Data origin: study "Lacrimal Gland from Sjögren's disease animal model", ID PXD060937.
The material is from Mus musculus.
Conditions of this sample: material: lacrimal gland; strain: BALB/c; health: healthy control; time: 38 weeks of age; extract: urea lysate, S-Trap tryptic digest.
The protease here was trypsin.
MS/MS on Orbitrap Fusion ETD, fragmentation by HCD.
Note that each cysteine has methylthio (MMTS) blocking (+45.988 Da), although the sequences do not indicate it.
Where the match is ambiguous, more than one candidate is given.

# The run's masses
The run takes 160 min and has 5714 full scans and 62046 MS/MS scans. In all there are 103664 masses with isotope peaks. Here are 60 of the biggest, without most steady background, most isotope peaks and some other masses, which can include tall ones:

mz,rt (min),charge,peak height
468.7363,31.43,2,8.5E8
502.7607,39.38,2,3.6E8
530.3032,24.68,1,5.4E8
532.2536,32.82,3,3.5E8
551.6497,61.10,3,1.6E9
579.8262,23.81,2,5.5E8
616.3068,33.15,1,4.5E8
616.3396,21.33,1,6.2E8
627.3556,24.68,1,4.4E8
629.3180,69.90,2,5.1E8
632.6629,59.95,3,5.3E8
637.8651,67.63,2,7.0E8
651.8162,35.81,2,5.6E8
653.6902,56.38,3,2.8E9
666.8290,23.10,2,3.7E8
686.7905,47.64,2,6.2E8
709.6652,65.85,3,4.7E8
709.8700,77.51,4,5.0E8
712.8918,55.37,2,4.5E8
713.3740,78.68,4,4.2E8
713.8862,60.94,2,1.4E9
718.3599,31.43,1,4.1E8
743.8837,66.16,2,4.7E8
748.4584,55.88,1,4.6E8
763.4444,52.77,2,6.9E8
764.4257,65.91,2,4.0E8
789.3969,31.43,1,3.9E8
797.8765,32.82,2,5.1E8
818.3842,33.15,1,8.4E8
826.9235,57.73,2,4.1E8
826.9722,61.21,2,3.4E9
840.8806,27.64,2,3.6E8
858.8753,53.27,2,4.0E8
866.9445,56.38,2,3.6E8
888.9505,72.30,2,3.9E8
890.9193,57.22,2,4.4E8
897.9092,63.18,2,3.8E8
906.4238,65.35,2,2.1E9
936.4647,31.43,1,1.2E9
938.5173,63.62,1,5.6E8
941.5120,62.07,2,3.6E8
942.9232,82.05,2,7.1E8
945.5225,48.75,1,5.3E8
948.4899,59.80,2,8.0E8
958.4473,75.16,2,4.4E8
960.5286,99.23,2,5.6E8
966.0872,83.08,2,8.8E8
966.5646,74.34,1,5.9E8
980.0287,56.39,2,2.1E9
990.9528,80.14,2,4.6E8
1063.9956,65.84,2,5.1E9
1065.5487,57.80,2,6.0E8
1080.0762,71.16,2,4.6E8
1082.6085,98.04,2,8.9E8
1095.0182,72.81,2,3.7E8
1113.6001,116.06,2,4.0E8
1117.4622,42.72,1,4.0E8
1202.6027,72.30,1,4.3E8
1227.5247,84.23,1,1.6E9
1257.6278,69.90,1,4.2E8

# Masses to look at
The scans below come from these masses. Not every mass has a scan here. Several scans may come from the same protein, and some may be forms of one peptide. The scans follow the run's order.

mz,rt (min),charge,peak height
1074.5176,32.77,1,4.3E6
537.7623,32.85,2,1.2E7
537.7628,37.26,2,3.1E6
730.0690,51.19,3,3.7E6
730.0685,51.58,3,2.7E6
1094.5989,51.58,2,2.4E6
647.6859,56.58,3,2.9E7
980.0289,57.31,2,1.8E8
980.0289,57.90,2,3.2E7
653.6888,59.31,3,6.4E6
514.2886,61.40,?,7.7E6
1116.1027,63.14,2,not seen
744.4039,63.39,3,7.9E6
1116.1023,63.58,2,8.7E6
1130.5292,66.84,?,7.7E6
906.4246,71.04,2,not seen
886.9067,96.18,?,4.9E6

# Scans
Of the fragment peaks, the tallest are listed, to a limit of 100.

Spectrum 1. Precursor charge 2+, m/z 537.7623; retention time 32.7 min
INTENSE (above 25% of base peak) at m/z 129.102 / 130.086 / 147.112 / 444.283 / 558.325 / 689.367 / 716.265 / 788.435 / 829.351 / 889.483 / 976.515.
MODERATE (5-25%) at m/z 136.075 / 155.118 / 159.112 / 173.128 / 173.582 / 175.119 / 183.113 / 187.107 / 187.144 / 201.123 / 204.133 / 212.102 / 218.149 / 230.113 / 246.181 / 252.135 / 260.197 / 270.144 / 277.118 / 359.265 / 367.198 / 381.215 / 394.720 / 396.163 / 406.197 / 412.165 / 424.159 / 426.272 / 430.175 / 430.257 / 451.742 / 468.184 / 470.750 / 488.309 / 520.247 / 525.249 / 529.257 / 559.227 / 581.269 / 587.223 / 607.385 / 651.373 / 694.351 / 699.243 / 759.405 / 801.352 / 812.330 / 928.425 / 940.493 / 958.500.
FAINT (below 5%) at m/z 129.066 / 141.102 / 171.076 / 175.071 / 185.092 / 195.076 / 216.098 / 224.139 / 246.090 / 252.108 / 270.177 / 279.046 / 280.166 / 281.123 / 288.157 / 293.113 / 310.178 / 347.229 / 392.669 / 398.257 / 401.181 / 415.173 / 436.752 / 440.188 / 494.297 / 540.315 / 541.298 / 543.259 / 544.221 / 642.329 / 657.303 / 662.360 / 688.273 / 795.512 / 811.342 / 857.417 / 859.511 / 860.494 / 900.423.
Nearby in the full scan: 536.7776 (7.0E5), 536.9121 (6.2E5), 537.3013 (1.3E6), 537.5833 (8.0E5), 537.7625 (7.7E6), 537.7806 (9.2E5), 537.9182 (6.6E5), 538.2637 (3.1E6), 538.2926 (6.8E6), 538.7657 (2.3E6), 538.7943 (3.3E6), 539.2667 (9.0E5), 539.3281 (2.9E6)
Sequence: GDNHYELVK (0.99)
Source protein: Predicted gene 5938 (Gm5938, A2AEN9)
Annotation: 129.102 (y1-H2O); 130.086 (y1-NH3); 136.075 (imm(Y)); 147.112 (y1); 246.181 (y2); 359.265 (y3); 394.720 (y6^2+); 396.163 (a4); 406.197 (internal YEL); 412.165 (internal HYE-H2O); 415.173 (internal NHY); 424.159 (b4); 430.175 (internal HYE); 451.742 (y7^2+); 488.309 (y4); 529.257 (precursor-NH3^2+); 543.259 (internal HYEL); 559.227 (a5); 587.223 (b5); 651.373 (y5); 688.273 (a6); 699.243 (b6-NH3); 716.265 (b6); 788.435 (y6); 801.352 (a7); 811.342 (b7-H2O); 812.330 (b7-NH3); 829.351 (b7); 900.423 (a8); 928.425 (b8)

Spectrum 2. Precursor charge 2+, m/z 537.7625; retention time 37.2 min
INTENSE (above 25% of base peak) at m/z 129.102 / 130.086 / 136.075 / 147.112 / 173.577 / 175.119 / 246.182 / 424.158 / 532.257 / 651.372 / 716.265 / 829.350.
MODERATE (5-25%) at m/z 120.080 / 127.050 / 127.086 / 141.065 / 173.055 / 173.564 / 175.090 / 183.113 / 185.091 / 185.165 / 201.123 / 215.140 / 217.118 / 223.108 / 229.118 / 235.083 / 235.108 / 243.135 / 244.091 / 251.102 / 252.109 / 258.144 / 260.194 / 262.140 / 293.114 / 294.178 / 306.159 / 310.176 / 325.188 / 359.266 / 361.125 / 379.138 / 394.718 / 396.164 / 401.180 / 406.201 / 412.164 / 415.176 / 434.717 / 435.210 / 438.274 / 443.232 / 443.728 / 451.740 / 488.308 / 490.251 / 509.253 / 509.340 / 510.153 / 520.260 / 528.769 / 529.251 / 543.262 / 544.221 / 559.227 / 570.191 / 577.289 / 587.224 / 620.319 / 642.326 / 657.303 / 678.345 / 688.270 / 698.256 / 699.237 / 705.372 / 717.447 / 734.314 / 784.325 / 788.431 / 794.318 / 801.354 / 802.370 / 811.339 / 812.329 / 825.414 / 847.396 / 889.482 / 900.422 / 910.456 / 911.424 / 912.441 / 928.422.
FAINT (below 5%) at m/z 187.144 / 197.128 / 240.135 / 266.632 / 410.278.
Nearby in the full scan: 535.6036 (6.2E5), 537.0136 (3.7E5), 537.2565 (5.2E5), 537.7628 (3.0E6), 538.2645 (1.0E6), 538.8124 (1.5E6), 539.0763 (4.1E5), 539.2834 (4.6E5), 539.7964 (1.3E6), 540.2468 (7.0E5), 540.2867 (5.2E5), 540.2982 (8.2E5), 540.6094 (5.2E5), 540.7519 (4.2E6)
Same precursor as scan 1, but 5 min later. The peaks in common include scan 1's y1, y2, y3, y4, y5, y6, y6^2+ and y7^2+.
Sequence: GDNHYELVK (0.99)
Source protein: Predicted gene 5938 (Gm5938, A2AEN9)
Annotation: 129.102 (y1-H2O); 130.086 (y1-NH3); 136.075 (imm(Y)); 147.112 (y1); 173.055 (b2); 215.140 (internal EL-CO); 243.135 (internal EL); 246.182 (y2); 252.109 (internal NH); 293.114 (internal YE); 359.266 (y3); 394.718 (y6^2+); 396.164 (a4); 406.201 (internal YEL); 415.176 (b7^2+); 424.158 (b4); 443.232 (y7-NH3^2+); 451.740 (y7^2+); 488.308 (y4); 509.253 (y8^2+); 529.251 (precursor-NH3^2+); 559.227 (a5); 570.191 (b5-NH3); 587.224 (b5); 651.372 (y5); 688.270 (a6); 698.256 (b6-H2O); 699.237 (b6-NH3); 716.265 (b6); 788.431 (y6); 801.354 (a7); 811.339 (b7-H2O); 812.329 (b7-NH3); 829.350 (b7); 900.422 (a8); 928.422 (b8)

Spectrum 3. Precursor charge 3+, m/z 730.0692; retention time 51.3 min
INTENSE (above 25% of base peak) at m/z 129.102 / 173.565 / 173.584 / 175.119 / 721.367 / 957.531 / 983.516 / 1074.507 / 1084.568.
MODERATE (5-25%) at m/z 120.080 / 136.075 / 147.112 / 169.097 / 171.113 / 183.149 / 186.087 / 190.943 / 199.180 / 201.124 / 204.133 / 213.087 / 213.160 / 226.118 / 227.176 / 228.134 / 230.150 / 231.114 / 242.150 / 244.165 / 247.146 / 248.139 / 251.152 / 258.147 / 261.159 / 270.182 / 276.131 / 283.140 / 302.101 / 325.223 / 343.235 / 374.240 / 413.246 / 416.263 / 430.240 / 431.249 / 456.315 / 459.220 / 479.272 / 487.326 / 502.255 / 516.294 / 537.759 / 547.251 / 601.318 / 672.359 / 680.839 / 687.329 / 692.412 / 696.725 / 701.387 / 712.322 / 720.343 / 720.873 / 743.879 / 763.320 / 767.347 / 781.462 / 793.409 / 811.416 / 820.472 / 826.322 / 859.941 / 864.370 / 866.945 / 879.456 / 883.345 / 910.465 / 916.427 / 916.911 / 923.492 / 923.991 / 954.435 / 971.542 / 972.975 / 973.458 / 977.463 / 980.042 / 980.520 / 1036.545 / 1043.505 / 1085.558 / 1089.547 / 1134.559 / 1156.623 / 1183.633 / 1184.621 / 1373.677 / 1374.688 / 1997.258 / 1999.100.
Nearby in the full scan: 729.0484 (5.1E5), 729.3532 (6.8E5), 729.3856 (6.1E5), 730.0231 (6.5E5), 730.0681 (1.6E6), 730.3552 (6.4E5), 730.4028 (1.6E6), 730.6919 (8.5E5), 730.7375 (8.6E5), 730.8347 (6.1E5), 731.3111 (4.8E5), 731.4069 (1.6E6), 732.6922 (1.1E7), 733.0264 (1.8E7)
Sequence: TKLIFVLGNKPLTSEENER (0.99)
Source protein: Predicted gene 5938 (Gm5938, A2AEN9)
Annotation: 120.080 (imm(F)); 175.119 (y1); 230.150 (b2); 270.182 (internal VLG); 325.223 (b3-H2O); 343.235 (b3); 456.315 (b4); 537.759 (y9^2+); 547.251 (y4); 687.329 (y12^2+); 743.879 (y13^2+); 763.320 (y6); 793.409 (y14^2+); 864.370 (y7); 866.945 (y15^2+); 923.492 (y16^2+); 923.991 (y16^2+ isotope); 977.463 (y8); 980.042 (y17^2+); 1074.507 (y9); 1373.677 (y12); 1374.688 (y12 isotope)

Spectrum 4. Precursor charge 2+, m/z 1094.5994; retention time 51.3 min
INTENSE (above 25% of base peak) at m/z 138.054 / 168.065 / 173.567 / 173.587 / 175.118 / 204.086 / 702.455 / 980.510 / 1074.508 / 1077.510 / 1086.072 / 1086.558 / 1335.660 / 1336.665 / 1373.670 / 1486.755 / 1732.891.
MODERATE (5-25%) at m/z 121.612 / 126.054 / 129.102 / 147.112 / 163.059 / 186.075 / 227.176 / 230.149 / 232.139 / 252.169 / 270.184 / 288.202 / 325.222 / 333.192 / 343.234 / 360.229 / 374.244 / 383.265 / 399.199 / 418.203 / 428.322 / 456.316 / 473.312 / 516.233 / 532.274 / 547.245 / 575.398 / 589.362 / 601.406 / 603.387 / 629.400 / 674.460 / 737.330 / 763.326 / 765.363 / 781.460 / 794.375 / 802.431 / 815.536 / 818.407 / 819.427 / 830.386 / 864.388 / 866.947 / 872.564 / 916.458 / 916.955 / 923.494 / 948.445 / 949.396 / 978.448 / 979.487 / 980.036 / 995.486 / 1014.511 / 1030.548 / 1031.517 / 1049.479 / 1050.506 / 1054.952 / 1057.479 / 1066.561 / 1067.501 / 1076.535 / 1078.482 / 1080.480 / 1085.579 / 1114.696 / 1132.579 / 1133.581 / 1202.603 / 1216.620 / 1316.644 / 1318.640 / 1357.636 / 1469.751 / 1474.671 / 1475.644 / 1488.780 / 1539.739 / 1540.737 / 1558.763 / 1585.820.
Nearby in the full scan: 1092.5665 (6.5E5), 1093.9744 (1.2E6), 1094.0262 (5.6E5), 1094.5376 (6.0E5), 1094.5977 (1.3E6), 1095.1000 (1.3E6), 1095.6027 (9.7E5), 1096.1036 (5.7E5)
Same neutral mass as scan 3, in a different charge state and at about the same time. Recurring here: that scan's y1, y4, y6, y9, y12, y15^2+, y16^2+ and y17^2+.
Sequence: TKLIFVLGNKPLTSEENER (0.99)
Source protein: Predicted gene 5938 (Gm5938, A2AEN9)
Annotation: 175.118 (y1); 230.149 (b2); 270.184 (internal VLG); 325.222 (b3-H2O); 343.234 (b3); 360.229 (internal IFV); 374.244 (internal LIF); 418.203 (y3); 428.322 (a4); 456.316 (b4); 473.312 (internal LIFV); 547.245 (y4); 603.387 (b5); 674.460 (a6); 702.455 (b6); 763.326 (y6); 815.536 (b7); 866.947 (y15^2+); 872.564 (b8); 923.494 (y16^2+); 980.036 (y17^2+); 1057.479 (y9-NH3); 1074.508 (y9); 1085.579 (precursor-H2O^2+); 1086.072 (precursor-NH3^2+); 1114.696 (b10); 1202.603 (y10); 1316.644 (y11); 1373.670 (y12); 1469.751 (y13-NH3); 1486.755 (y13); 1585.820 (y14); 1732.891 (y15)

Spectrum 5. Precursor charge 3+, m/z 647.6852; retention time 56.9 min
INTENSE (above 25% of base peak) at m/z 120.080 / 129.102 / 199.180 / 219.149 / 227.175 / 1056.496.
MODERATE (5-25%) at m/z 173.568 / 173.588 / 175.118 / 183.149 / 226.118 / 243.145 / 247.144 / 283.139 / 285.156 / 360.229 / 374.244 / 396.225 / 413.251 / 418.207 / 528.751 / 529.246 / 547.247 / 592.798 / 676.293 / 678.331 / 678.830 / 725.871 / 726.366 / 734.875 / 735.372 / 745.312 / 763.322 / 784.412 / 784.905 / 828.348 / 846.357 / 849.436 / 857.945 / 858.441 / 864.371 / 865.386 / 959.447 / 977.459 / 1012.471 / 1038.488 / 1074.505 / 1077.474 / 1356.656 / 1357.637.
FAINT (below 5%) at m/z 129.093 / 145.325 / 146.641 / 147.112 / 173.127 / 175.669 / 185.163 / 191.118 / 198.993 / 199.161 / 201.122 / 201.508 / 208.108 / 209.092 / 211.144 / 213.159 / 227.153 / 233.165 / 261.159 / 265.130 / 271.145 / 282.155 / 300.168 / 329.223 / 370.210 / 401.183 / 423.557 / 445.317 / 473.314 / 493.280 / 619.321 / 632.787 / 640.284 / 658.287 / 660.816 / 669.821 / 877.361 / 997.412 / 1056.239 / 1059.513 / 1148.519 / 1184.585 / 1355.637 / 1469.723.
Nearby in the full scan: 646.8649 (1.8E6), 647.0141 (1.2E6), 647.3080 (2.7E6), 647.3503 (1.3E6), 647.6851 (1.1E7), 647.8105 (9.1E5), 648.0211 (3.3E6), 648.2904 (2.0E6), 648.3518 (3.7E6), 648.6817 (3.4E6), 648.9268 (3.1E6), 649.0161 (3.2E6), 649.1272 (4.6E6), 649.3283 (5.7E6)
Sequence: no reliable match

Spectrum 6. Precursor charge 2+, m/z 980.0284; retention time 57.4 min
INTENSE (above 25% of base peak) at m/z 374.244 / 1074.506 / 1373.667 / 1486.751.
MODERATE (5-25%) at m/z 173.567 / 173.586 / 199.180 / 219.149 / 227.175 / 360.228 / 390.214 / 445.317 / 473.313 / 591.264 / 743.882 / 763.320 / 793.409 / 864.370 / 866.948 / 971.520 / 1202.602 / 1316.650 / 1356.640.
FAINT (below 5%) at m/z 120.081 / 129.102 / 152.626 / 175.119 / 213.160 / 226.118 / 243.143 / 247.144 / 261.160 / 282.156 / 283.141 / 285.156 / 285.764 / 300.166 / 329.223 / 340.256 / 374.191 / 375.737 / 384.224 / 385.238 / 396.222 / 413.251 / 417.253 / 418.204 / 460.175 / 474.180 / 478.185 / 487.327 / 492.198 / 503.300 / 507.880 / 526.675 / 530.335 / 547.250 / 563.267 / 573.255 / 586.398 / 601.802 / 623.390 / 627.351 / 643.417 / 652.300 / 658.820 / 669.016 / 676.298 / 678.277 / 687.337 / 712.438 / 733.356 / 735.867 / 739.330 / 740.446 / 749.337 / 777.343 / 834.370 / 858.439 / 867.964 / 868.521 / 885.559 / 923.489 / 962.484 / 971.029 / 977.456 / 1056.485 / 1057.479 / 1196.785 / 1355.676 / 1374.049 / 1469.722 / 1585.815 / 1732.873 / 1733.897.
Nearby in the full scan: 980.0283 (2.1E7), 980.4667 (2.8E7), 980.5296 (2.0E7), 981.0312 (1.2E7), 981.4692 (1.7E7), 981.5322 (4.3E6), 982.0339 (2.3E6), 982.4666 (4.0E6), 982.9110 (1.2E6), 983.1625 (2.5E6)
Relative to scan 4, this peptide measures about 229.14 Da lighter. Shared peaks include scan 4's y10, y11, y12, y13, y14, y15, y15^2+ and y16^2+. Shifted by that mass: that scan's b4 to 227.175 (b2 here), b5 to 374.244 (b3 here), b6 to 473.313 (b4 here), b7 to 586.398 (b5 here), b8 to 643.417 (b6 here).
Sequence: LIFVLGNKPLTSEENER (0.99)
Source protein: Predicted gene 5938 (Gm5938, A2AEN9)
Annotation: 120.081 (imm(F)); 175.119 (y1); 199.180 (a2); 213.160 (internal VL); 219.149 (internal FV-CO); 227.175 (b2); 243.143 (internal NK); 247.144 (internal FV); 261.160 (internal IF); 285.156 (internal LGN); 300.166 (internal GNK); 360.228 (internal IFV); 374.244 (b3); 384.224 (internal VLGN); 413.251 (internal LGNK); 417.253 (internal FVLG); 418.204 (y3); 445.317 (a4); 473.313 (b4); 547.250 (y4); 586.398 (b5); 601.802 (y10^2+); 643.417 (b6); 658.820 (y11^2+); 676.298 (y5); 687.337 (y12^2+); 743.882 (y13^2+); 763.320 (y6); 793.409 (y14^2+); 858.439 (y15-NH3^2+); 864.370 (y7); 866.948 (y15^2+); 868.521 (b8-NH3); 885.559 (b8); 923.489 (y16^2+); 971.029 (precursor-H2O^2+); 971.520 (precursor-NH3^2+); 977.456 (y8); 1056.485 (y9-H2O); 1057.479 (y9-NH3); 1074.506 (y9); 1202.602 (y10); 1316.650 (y11); 1356.640 (y12-NH3); 1373.667 (y12); 1469.722 (y13-NH3); 1486.751 (y13); 1585.815 (y14); 1732.873 (y15)

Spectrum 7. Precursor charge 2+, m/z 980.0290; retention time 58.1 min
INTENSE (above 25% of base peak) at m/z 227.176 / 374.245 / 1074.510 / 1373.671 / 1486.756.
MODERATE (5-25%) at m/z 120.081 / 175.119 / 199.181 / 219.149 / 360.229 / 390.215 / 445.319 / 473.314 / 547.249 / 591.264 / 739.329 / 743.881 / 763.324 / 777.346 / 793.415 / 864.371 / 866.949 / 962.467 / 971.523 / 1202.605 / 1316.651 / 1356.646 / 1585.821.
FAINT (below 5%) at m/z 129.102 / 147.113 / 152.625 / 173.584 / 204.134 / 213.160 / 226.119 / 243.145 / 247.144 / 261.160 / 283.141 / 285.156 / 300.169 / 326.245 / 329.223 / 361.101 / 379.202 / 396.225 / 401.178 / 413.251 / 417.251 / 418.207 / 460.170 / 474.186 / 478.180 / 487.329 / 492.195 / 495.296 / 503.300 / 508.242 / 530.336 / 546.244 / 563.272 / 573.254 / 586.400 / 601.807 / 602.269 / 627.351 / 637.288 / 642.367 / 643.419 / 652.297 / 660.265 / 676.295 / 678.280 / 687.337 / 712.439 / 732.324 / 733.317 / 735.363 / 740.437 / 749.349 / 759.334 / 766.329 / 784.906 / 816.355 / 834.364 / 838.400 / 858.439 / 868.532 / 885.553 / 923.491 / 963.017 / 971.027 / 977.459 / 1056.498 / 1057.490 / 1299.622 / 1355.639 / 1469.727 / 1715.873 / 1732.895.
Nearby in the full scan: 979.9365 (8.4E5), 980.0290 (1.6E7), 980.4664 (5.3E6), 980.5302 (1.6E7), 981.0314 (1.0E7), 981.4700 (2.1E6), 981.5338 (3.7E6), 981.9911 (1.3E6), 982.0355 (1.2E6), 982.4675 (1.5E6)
The same precursor as scan 6. Recurring here: that scan's y12^2+, y13, y13^2+, y14, y14^2+, y15, y15^2+ and y16^2+.
Sequence: LIFVLGNKPLTSEENER (0.99)
Source protein: Predicted gene 5938 (Gm5938, A2AEN9)
Annotation: 120.081 (imm(F)); 175.119 (y1); 199.181 (a2); 213.160 (internal VL); 219.149 (internal FV-CO); 227.176 (b2); 243.145 (internal NK); 247.144 (internal FV); 261.160 (internal IF); 285.156 (internal LGN); 300.169 (internal GNK); 360.229 (internal IFV); 374.245 (b3); 401.178 (y3-NH3); 413.251 (internal LGNK); 417.251 (internal FVLG); 418.207 (y3); 445.319 (a4); 460.170 (internal SEEN); 473.314 (b4); 547.249 (y4); 586.400 (b5); 601.807 (y10^2+); 643.419 (b6); 676.295 (y5); 687.337 (y12^2+); 735.363 (y13-NH3^2+); 740.437 (b7-NH3); 743.881 (y13^2+); 763.324 (y6); 784.906 (y14-NH3^2+); 793.415 (y14^2+); 858.439 (y15-NH3^2+); 864.371 (y7); 866.949 (y15^2+); 868.532 (b8-NH3); 885.553 (b8); 923.491 (y16^2+); 971.027 (precursor-H2O^2+); 971.523 (precursor-NH3^2+); 977.459 (y8); 1056.498 (y9-H2O); 1057.490 (y9-NH3); 1074.510 (y9); 1202.605 (y10); 1299.622 (y11-NH3); 1316.651 (y11); 1356.646 (y12-NH3); 1373.671 (y12); 1469.727 (y13-NH3); 1486.756 (y13); 1585.821 (y14); 1715.873 (y15-NH3); 1732.895 (y15)

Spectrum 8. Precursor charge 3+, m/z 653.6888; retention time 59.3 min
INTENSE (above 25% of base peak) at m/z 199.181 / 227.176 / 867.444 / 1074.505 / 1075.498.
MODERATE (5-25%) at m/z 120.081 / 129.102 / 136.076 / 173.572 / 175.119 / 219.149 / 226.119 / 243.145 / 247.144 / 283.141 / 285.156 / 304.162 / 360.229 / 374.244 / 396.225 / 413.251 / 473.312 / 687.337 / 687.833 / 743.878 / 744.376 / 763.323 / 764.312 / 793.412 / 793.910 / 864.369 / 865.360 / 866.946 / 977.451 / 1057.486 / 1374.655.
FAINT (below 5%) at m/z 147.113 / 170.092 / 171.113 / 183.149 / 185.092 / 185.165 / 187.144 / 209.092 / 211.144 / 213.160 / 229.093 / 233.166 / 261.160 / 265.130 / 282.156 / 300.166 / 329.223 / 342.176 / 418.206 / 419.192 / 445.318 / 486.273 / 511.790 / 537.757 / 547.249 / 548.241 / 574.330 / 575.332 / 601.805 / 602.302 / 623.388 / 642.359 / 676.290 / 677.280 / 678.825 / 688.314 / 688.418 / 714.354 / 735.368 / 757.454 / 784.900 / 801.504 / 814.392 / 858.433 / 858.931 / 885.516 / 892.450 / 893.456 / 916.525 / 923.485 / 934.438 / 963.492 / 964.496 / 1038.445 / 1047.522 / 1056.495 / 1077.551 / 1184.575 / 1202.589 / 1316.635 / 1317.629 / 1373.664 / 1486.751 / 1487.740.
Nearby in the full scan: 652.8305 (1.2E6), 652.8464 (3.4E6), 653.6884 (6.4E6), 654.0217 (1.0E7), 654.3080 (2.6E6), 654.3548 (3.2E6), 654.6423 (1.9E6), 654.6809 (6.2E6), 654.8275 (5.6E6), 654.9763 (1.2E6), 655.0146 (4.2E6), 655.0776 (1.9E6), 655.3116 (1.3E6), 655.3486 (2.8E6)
The same neutral mass as scan 7, at another charge. Recurring here: that scan's y11, y12, y12^2+, y13, y13^2+, y14^2+, y15^2+ and y16^2+.
Sequence: LIFVLGNKPLTSEENER (0.99)
Source protein: Predicted gene 5938 (Gm5938, A2AEN9)
Annotation: 120.081 (imm(F)); 171.113 (internal LG); 175.119 (y1); 183.149 (internal PL-CO); 185.165 (internal VL-CO); 199.181 (a2); 211.144 (internal PL); 213.160 (internal VL); 219.149 (internal FV-CO); 227.176 (b2); 233.166 (internal IF-CO); 243.145 (internal NK); 247.144 (internal FV); 261.160 (internal IF); 285.156 (internal LGN); 300.166 (internal GNK); 304.162 (y2); 360.229 (internal IFV); 374.244 (b3); 413.251 (internal LGNK); 418.206 (y3); 445.318 (a4); 473.312 (b4); 537.757 (y9^2+); 547.249 (y4); 601.805 (y10^2+); 676.290 (y5); 678.825 (y12-NH3^2+); 687.337 (y12^2+); 735.368 (y13-NH3^2+); 743.878 (y13^2+); 744.376 (y13^2+ isotope); 757.454 (b7); 763.323 (y6); 784.900 (y14-NH3^2+); 793.412 (y14^2+); 793.910 (y14^2+ isotope); 858.433 (y15-NH3^2+); 858.931 (y15-NH3^2+ isotope); 864.369 (y7); 866.946 (y15^2+); 923.485 (y16^2+); 977.451 (y8); 1056.495 (y9-H2O); 1057.486 (y9-NH3); 1074.505 (y9); 1316.635 (y11); 1317.629 (y11 isotope); 1373.664 (y12); 1486.751 (y13)

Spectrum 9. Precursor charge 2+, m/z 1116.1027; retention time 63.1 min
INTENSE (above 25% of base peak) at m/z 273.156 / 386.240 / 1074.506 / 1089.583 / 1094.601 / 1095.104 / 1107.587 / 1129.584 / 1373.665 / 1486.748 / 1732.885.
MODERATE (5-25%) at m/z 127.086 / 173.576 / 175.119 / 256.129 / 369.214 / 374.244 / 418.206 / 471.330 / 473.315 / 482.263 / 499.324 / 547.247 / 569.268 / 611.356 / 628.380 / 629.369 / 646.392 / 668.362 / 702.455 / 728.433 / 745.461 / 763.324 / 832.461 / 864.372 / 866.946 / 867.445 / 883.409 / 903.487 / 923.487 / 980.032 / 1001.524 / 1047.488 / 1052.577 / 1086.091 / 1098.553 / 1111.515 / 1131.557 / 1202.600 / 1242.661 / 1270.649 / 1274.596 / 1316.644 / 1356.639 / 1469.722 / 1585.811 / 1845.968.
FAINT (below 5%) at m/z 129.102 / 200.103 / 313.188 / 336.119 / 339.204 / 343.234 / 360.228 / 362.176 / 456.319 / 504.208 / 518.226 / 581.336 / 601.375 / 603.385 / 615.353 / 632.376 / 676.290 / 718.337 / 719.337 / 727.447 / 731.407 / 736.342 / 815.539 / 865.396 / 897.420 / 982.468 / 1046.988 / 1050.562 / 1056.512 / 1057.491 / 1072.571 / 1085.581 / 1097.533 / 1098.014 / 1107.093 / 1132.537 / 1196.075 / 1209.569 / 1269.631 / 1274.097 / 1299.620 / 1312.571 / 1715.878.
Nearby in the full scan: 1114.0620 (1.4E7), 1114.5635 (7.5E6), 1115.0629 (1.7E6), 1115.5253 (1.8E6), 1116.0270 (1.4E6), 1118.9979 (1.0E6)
Against scan 3, this peptide measures about 43.01 Da heavier. Recurring here: scan 3's y4, y6, y7, y9, y12, y15^2+, y16^2+ and y17^2+. Shifted by that mass: scan 3's b2 to 273.156, b3 to 386.240, b4 to 499.324.
Sequence: TK(carb)LIFVLGNKPLTSEENER (0.70) / (carb)-TKLIFVLGNKPLTSEENER (0.20)
Source protein: Predicted gene 5938 (Gm5938, A2AEN9)
Annotation, assuming the first: 175.119 (y1); 256.129 (b2-NH3); 273.156 (b2); 360.228 (internal IFV); 369.214 (b3-NH3); 374.244 (internal LIF); 386.240 (b3); 418.206 (y3); 471.330 (a4); 473.315 (internal LIFV); 499.324 (b4); 547.247 (y4); 628.380 (b5-H2O); 629.369 (b5-NH3); 646.392 (b5); 676.290 (y5); 727.447 (b6-H2O); 728.433 (b6-NH3); 745.461 (b6); 763.324 (y6); 864.372 (y7); 866.946 (y15^2+); 867.445 (y15^2+ isotope); 923.487 (y16^2+); 980.032 (y17^2+); 1074.506 (y9); 1107.093 (precursor-H2O^2+); 1107.587 (precursor-NH3^2+); 1202.600 (y10); 1299.620 (y11-NH3); 1316.644 (y11); 1356.639 (y12-NH3); 1373.665 (y12); 1469.722 (y13-NH3); 1486.748 (y13); 1585.811 (y14); 1732.885 (y15); 1845.968 (y16)

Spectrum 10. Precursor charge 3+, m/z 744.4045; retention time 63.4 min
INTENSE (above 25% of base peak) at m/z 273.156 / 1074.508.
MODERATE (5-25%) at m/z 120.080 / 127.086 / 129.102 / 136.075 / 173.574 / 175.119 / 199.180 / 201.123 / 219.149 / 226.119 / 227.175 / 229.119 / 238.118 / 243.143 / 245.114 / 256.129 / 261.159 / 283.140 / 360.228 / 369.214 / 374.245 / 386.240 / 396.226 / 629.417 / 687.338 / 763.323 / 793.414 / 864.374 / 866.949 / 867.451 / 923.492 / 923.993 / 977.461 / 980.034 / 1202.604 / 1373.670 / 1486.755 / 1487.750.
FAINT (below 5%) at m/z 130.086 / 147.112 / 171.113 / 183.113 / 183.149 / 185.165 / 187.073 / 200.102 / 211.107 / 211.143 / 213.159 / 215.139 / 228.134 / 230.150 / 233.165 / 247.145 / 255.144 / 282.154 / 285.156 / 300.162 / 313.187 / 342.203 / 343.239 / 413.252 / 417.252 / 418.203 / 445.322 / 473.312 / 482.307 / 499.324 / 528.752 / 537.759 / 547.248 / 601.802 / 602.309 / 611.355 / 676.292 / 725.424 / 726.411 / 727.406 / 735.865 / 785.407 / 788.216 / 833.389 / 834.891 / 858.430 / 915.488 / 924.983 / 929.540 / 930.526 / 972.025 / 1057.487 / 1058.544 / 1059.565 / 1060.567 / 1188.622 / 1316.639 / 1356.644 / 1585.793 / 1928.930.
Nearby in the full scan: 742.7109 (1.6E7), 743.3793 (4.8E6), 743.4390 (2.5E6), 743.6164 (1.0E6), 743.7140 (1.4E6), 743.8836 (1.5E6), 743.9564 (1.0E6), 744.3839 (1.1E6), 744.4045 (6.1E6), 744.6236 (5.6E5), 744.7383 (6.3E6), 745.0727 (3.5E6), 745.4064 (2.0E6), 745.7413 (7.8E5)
Compared with scan 3, the neutral mass is about 43.01 Da heavier. Recurring here: scan 3's y9, y9^2+, y12, y12^2+, y14^2+, y15^2+, y16^2+ and y17^2+. Moved by the same mass: scan 3's b2 to 273.156, b3 to 386.240, b4 to 499.324.
Sequence: TK(carb)LIFVLGNKPLTSEENER (0.75) / (carb)-TKLIFVLGNKPLTSEENER (0.15)
Source protein: Predicted gene 5938 (Gm5938, A2AEN9)
Annotation, assuming the first: 120.080 (imm(F)); 171.113 (internal LG); 175.119 (y1); 183.149 (internal PL-CO); 185.165 (internal VL-CO); 199.180 (internal LI-CO); 211.143 (internal PL); 213.159 (internal VL); 215.139 (internal LT); 219.149 (internal FV-CO); 227.175 (internal LI); 233.165 (internal IF-CO); 243.143 (internal NK); 247.145 (internal FV); 255.144 (b2-H2O); 256.129 (b2-NH3); 261.159 (internal IF); 273.156 (b2); 285.156 (internal LGN); 360.228 (internal IFV); 369.214 (b3-NH3); 374.245 (internal LIF); 386.240 (b3); 413.252 (internal LGNK); 417.252 (internal FVLG); 418.203 (y3); 473.312 (internal LIFV); 499.324 (b4); 528.752 (y9-H2O^2+); 537.759 (y9^2+); 547.248 (y4); 601.802 (y10^2+); 676.292 (y5); 687.338 (y12^2+); 763.323 (y6); 793.414 (y14^2+); 858.430 (y15-NH3^2+); 864.374 (y7); 866.949 (y15^2+); 867.451 (y15^2+ isotope); 923.492 (y16^2+); 923.993 (y16^2+ isotope); 977.461 (y8); 980.034 (y17^2+); 1057.487 (y9-NH3); 1074.508 (y9); 1202.604 (y10); 1316.639 (y11); 1356.644 (y12-NH3); 1373.670 (y12); 1486.755 (y13); 1487.750 (y13 isotope)

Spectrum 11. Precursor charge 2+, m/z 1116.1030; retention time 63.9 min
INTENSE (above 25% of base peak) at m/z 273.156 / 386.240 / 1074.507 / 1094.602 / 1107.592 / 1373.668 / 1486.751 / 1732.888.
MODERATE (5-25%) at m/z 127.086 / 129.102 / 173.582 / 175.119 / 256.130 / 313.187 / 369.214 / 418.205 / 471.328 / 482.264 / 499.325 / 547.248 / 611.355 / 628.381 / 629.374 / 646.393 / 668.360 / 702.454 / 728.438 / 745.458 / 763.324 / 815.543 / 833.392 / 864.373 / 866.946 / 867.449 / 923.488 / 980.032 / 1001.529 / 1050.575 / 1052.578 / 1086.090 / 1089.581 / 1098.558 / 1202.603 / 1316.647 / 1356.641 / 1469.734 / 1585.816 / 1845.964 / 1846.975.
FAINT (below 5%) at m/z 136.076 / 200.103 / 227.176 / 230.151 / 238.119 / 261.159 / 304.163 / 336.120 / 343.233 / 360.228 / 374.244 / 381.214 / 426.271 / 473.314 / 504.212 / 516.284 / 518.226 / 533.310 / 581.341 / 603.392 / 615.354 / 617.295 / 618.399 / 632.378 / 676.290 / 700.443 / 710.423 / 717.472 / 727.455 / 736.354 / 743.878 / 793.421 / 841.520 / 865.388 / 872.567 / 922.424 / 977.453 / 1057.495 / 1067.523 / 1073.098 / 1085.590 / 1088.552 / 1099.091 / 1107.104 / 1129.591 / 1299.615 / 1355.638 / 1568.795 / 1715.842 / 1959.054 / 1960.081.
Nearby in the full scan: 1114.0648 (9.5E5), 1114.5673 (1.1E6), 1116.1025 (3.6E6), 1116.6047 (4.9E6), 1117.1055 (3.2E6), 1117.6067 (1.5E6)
Against scan 3, the neutral mass is about 43.01 Da heavier. The peaks in common include scan 3's y7, y8, y9, y12, y13^2+, y15^2+, y16^2+ and y17^2+. Moved by the same mass: scan 3's b2 to 273.156, b3 to 386.240, b4 to 499.325.
Sequence: TK(carb)LIFVLGNKPLTSEENER (0.70) / (carb)-TKLIFVLGNKPLTSEENER (0.20)
Source protein: Predicted gene 5938 (Gm5938, A2AEN9)
Annotation, assuming the first: 175.119 (y1); 227.176 (internal LI); 256.130 (b2-NH3); 261.159 (internal IF); 273.156 (b2); 304.163 (y2); 360.228 (internal IFV); 369.214 (b3-NH3); 374.244 (internal LIF); 386.240 (b3); 418.205 (y3); 471.328 (a4); 473.314 (internal LIFV); 499.325 (b4); 547.248 (y4); 618.399 (a5); 628.381 (b5-H2O); 646.393 (b5); 676.290 (y5); 727.455 (b6-H2O); 728.438 (b6-NH3); 743.878 (y13^2+); 745.458 (b6); 763.324 (y6); 841.520 (b7-NH3); 864.373 (y7); 866.946 (y15^2+); 867.449 (y15^2+ isotope); 923.488 (y16^2+); 977.453 (y8); 980.032 (y17^2+); 1074.507 (y9); 1107.104 (precursor-H2O^2+); 1107.592 (precursor-NH3^2+); 1202.603 (y10); 1299.615 (y11-NH3); 1316.647 (y11); 1356.641 (y12-NH3); 1373.668 (y12); 1469.734 (y13-NH3); 1486.751 (y13); 1568.795 (y14-NH3); 1585.816 (y14); 1732.888 (y15); 1845.964 (y16); 1846.975 (y16 isotope); 1959.054 (y17)

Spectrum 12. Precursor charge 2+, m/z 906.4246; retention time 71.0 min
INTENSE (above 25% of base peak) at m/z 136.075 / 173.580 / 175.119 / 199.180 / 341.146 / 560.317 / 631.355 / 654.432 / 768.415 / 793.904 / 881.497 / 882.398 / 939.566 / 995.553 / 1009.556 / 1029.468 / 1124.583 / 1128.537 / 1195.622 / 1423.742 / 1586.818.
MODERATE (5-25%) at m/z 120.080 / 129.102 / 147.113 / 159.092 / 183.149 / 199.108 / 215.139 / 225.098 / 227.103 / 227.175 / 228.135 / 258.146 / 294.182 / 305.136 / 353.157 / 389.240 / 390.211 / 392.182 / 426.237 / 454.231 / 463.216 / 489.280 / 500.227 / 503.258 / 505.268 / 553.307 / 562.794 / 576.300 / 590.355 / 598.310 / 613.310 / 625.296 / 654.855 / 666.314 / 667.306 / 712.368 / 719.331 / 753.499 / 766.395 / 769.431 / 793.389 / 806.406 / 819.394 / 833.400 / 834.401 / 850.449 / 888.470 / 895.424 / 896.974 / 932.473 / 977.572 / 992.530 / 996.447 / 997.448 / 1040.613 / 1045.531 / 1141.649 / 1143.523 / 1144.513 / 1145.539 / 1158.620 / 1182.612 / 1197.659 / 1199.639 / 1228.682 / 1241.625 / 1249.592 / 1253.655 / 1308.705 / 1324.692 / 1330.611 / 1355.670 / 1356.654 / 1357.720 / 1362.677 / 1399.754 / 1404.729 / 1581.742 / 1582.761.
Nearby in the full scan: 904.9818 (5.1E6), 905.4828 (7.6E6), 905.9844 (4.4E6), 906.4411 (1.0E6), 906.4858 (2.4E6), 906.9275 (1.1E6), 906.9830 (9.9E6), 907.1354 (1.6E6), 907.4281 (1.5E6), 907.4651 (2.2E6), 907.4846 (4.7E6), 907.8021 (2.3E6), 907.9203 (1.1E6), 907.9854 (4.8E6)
Sequence: ETPENLVFYSENVDR (0.99)
Source protein: Predicted gene 5938 (Gm5938, A2AEN9)
Annotation: 120.080 (imm(F)); 136.075 (imm(Y)); 175.119 (y1); 341.146 (internal PEN); 454.231 (internal PENL); 503.258 (y4); 666.314 (b6-H2O); 667.306 (b6-NH3); 719.331 (y6); 833.400 (y14-NH3^2+); 882.398 (y7); 1029.468 (y8); 1128.537 (y9); 1241.625 (y10); 1355.670 (y11); 1581.742 (y13)
Probably co-isolated: HSQFIGYPITLYLEK (2+), giving 147.113 (y1); 225.098 (b2); 353.157 (b3); 389.240 (y3); 500.227 (b4); 613.310 (b5)

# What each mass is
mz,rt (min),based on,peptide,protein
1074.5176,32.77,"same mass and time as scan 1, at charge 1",GDNHYELVK,Predicted gene 5938 (A2AEN9)
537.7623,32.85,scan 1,GDNHYELVK,Predicted gene 5938 (A2AEN9)
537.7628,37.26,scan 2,GDNHYELVK,Predicted gene 5938 (A2AEN9)
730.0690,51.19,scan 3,TKLIFVLGNKPLTSEENER,Predicted gene 5938 (A2AEN9)
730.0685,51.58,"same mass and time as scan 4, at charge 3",TKLIFVLGNKPLTSEENER,Predicted gene 5938 (A2AEN9)
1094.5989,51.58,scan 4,TKLIFVLGNKPLTSEENER,Predicted gene 5938 (A2AEN9)
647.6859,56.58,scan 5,unknown,-
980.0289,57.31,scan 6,LIFVLGNKPLTSEENER,Predicted gene 5938 (A2AEN9)
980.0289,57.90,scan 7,LIFVLGNKPLTSEENER,Predicted gene 5938 (A2AEN9)
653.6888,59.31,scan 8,LIFVLGNKPLTSEENER,Predicted gene 5938 (A2AEN9)
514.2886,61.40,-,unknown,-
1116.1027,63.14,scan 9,TK(carb)LIFVLGNKPLTSEENER (site uncertain),Predicted gene 5938 (A2AEN9)
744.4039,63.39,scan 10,TK(carb)LIFVLGNKPLTSEENER (site uncertain),Predicted gene 5938 (A2AEN9)
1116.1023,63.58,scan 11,TK(carb)LIFVLGNKPLTSEENER (site uncertain),Predicted gene 5938 (A2AEN9)
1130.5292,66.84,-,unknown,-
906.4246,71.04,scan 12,ETPENLVFYSENVDR,Predicted gene 5938 (A2AEN9)
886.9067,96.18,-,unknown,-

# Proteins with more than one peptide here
- Scans 1, 2, 3, 4, 6, 7, 8, 9, 10, 11 and 12: 4 peptides of Predicted gene 5938 (Gm5938, A2AEN9). These scans cover residues 91-114 and 119-137 of its 163 residues.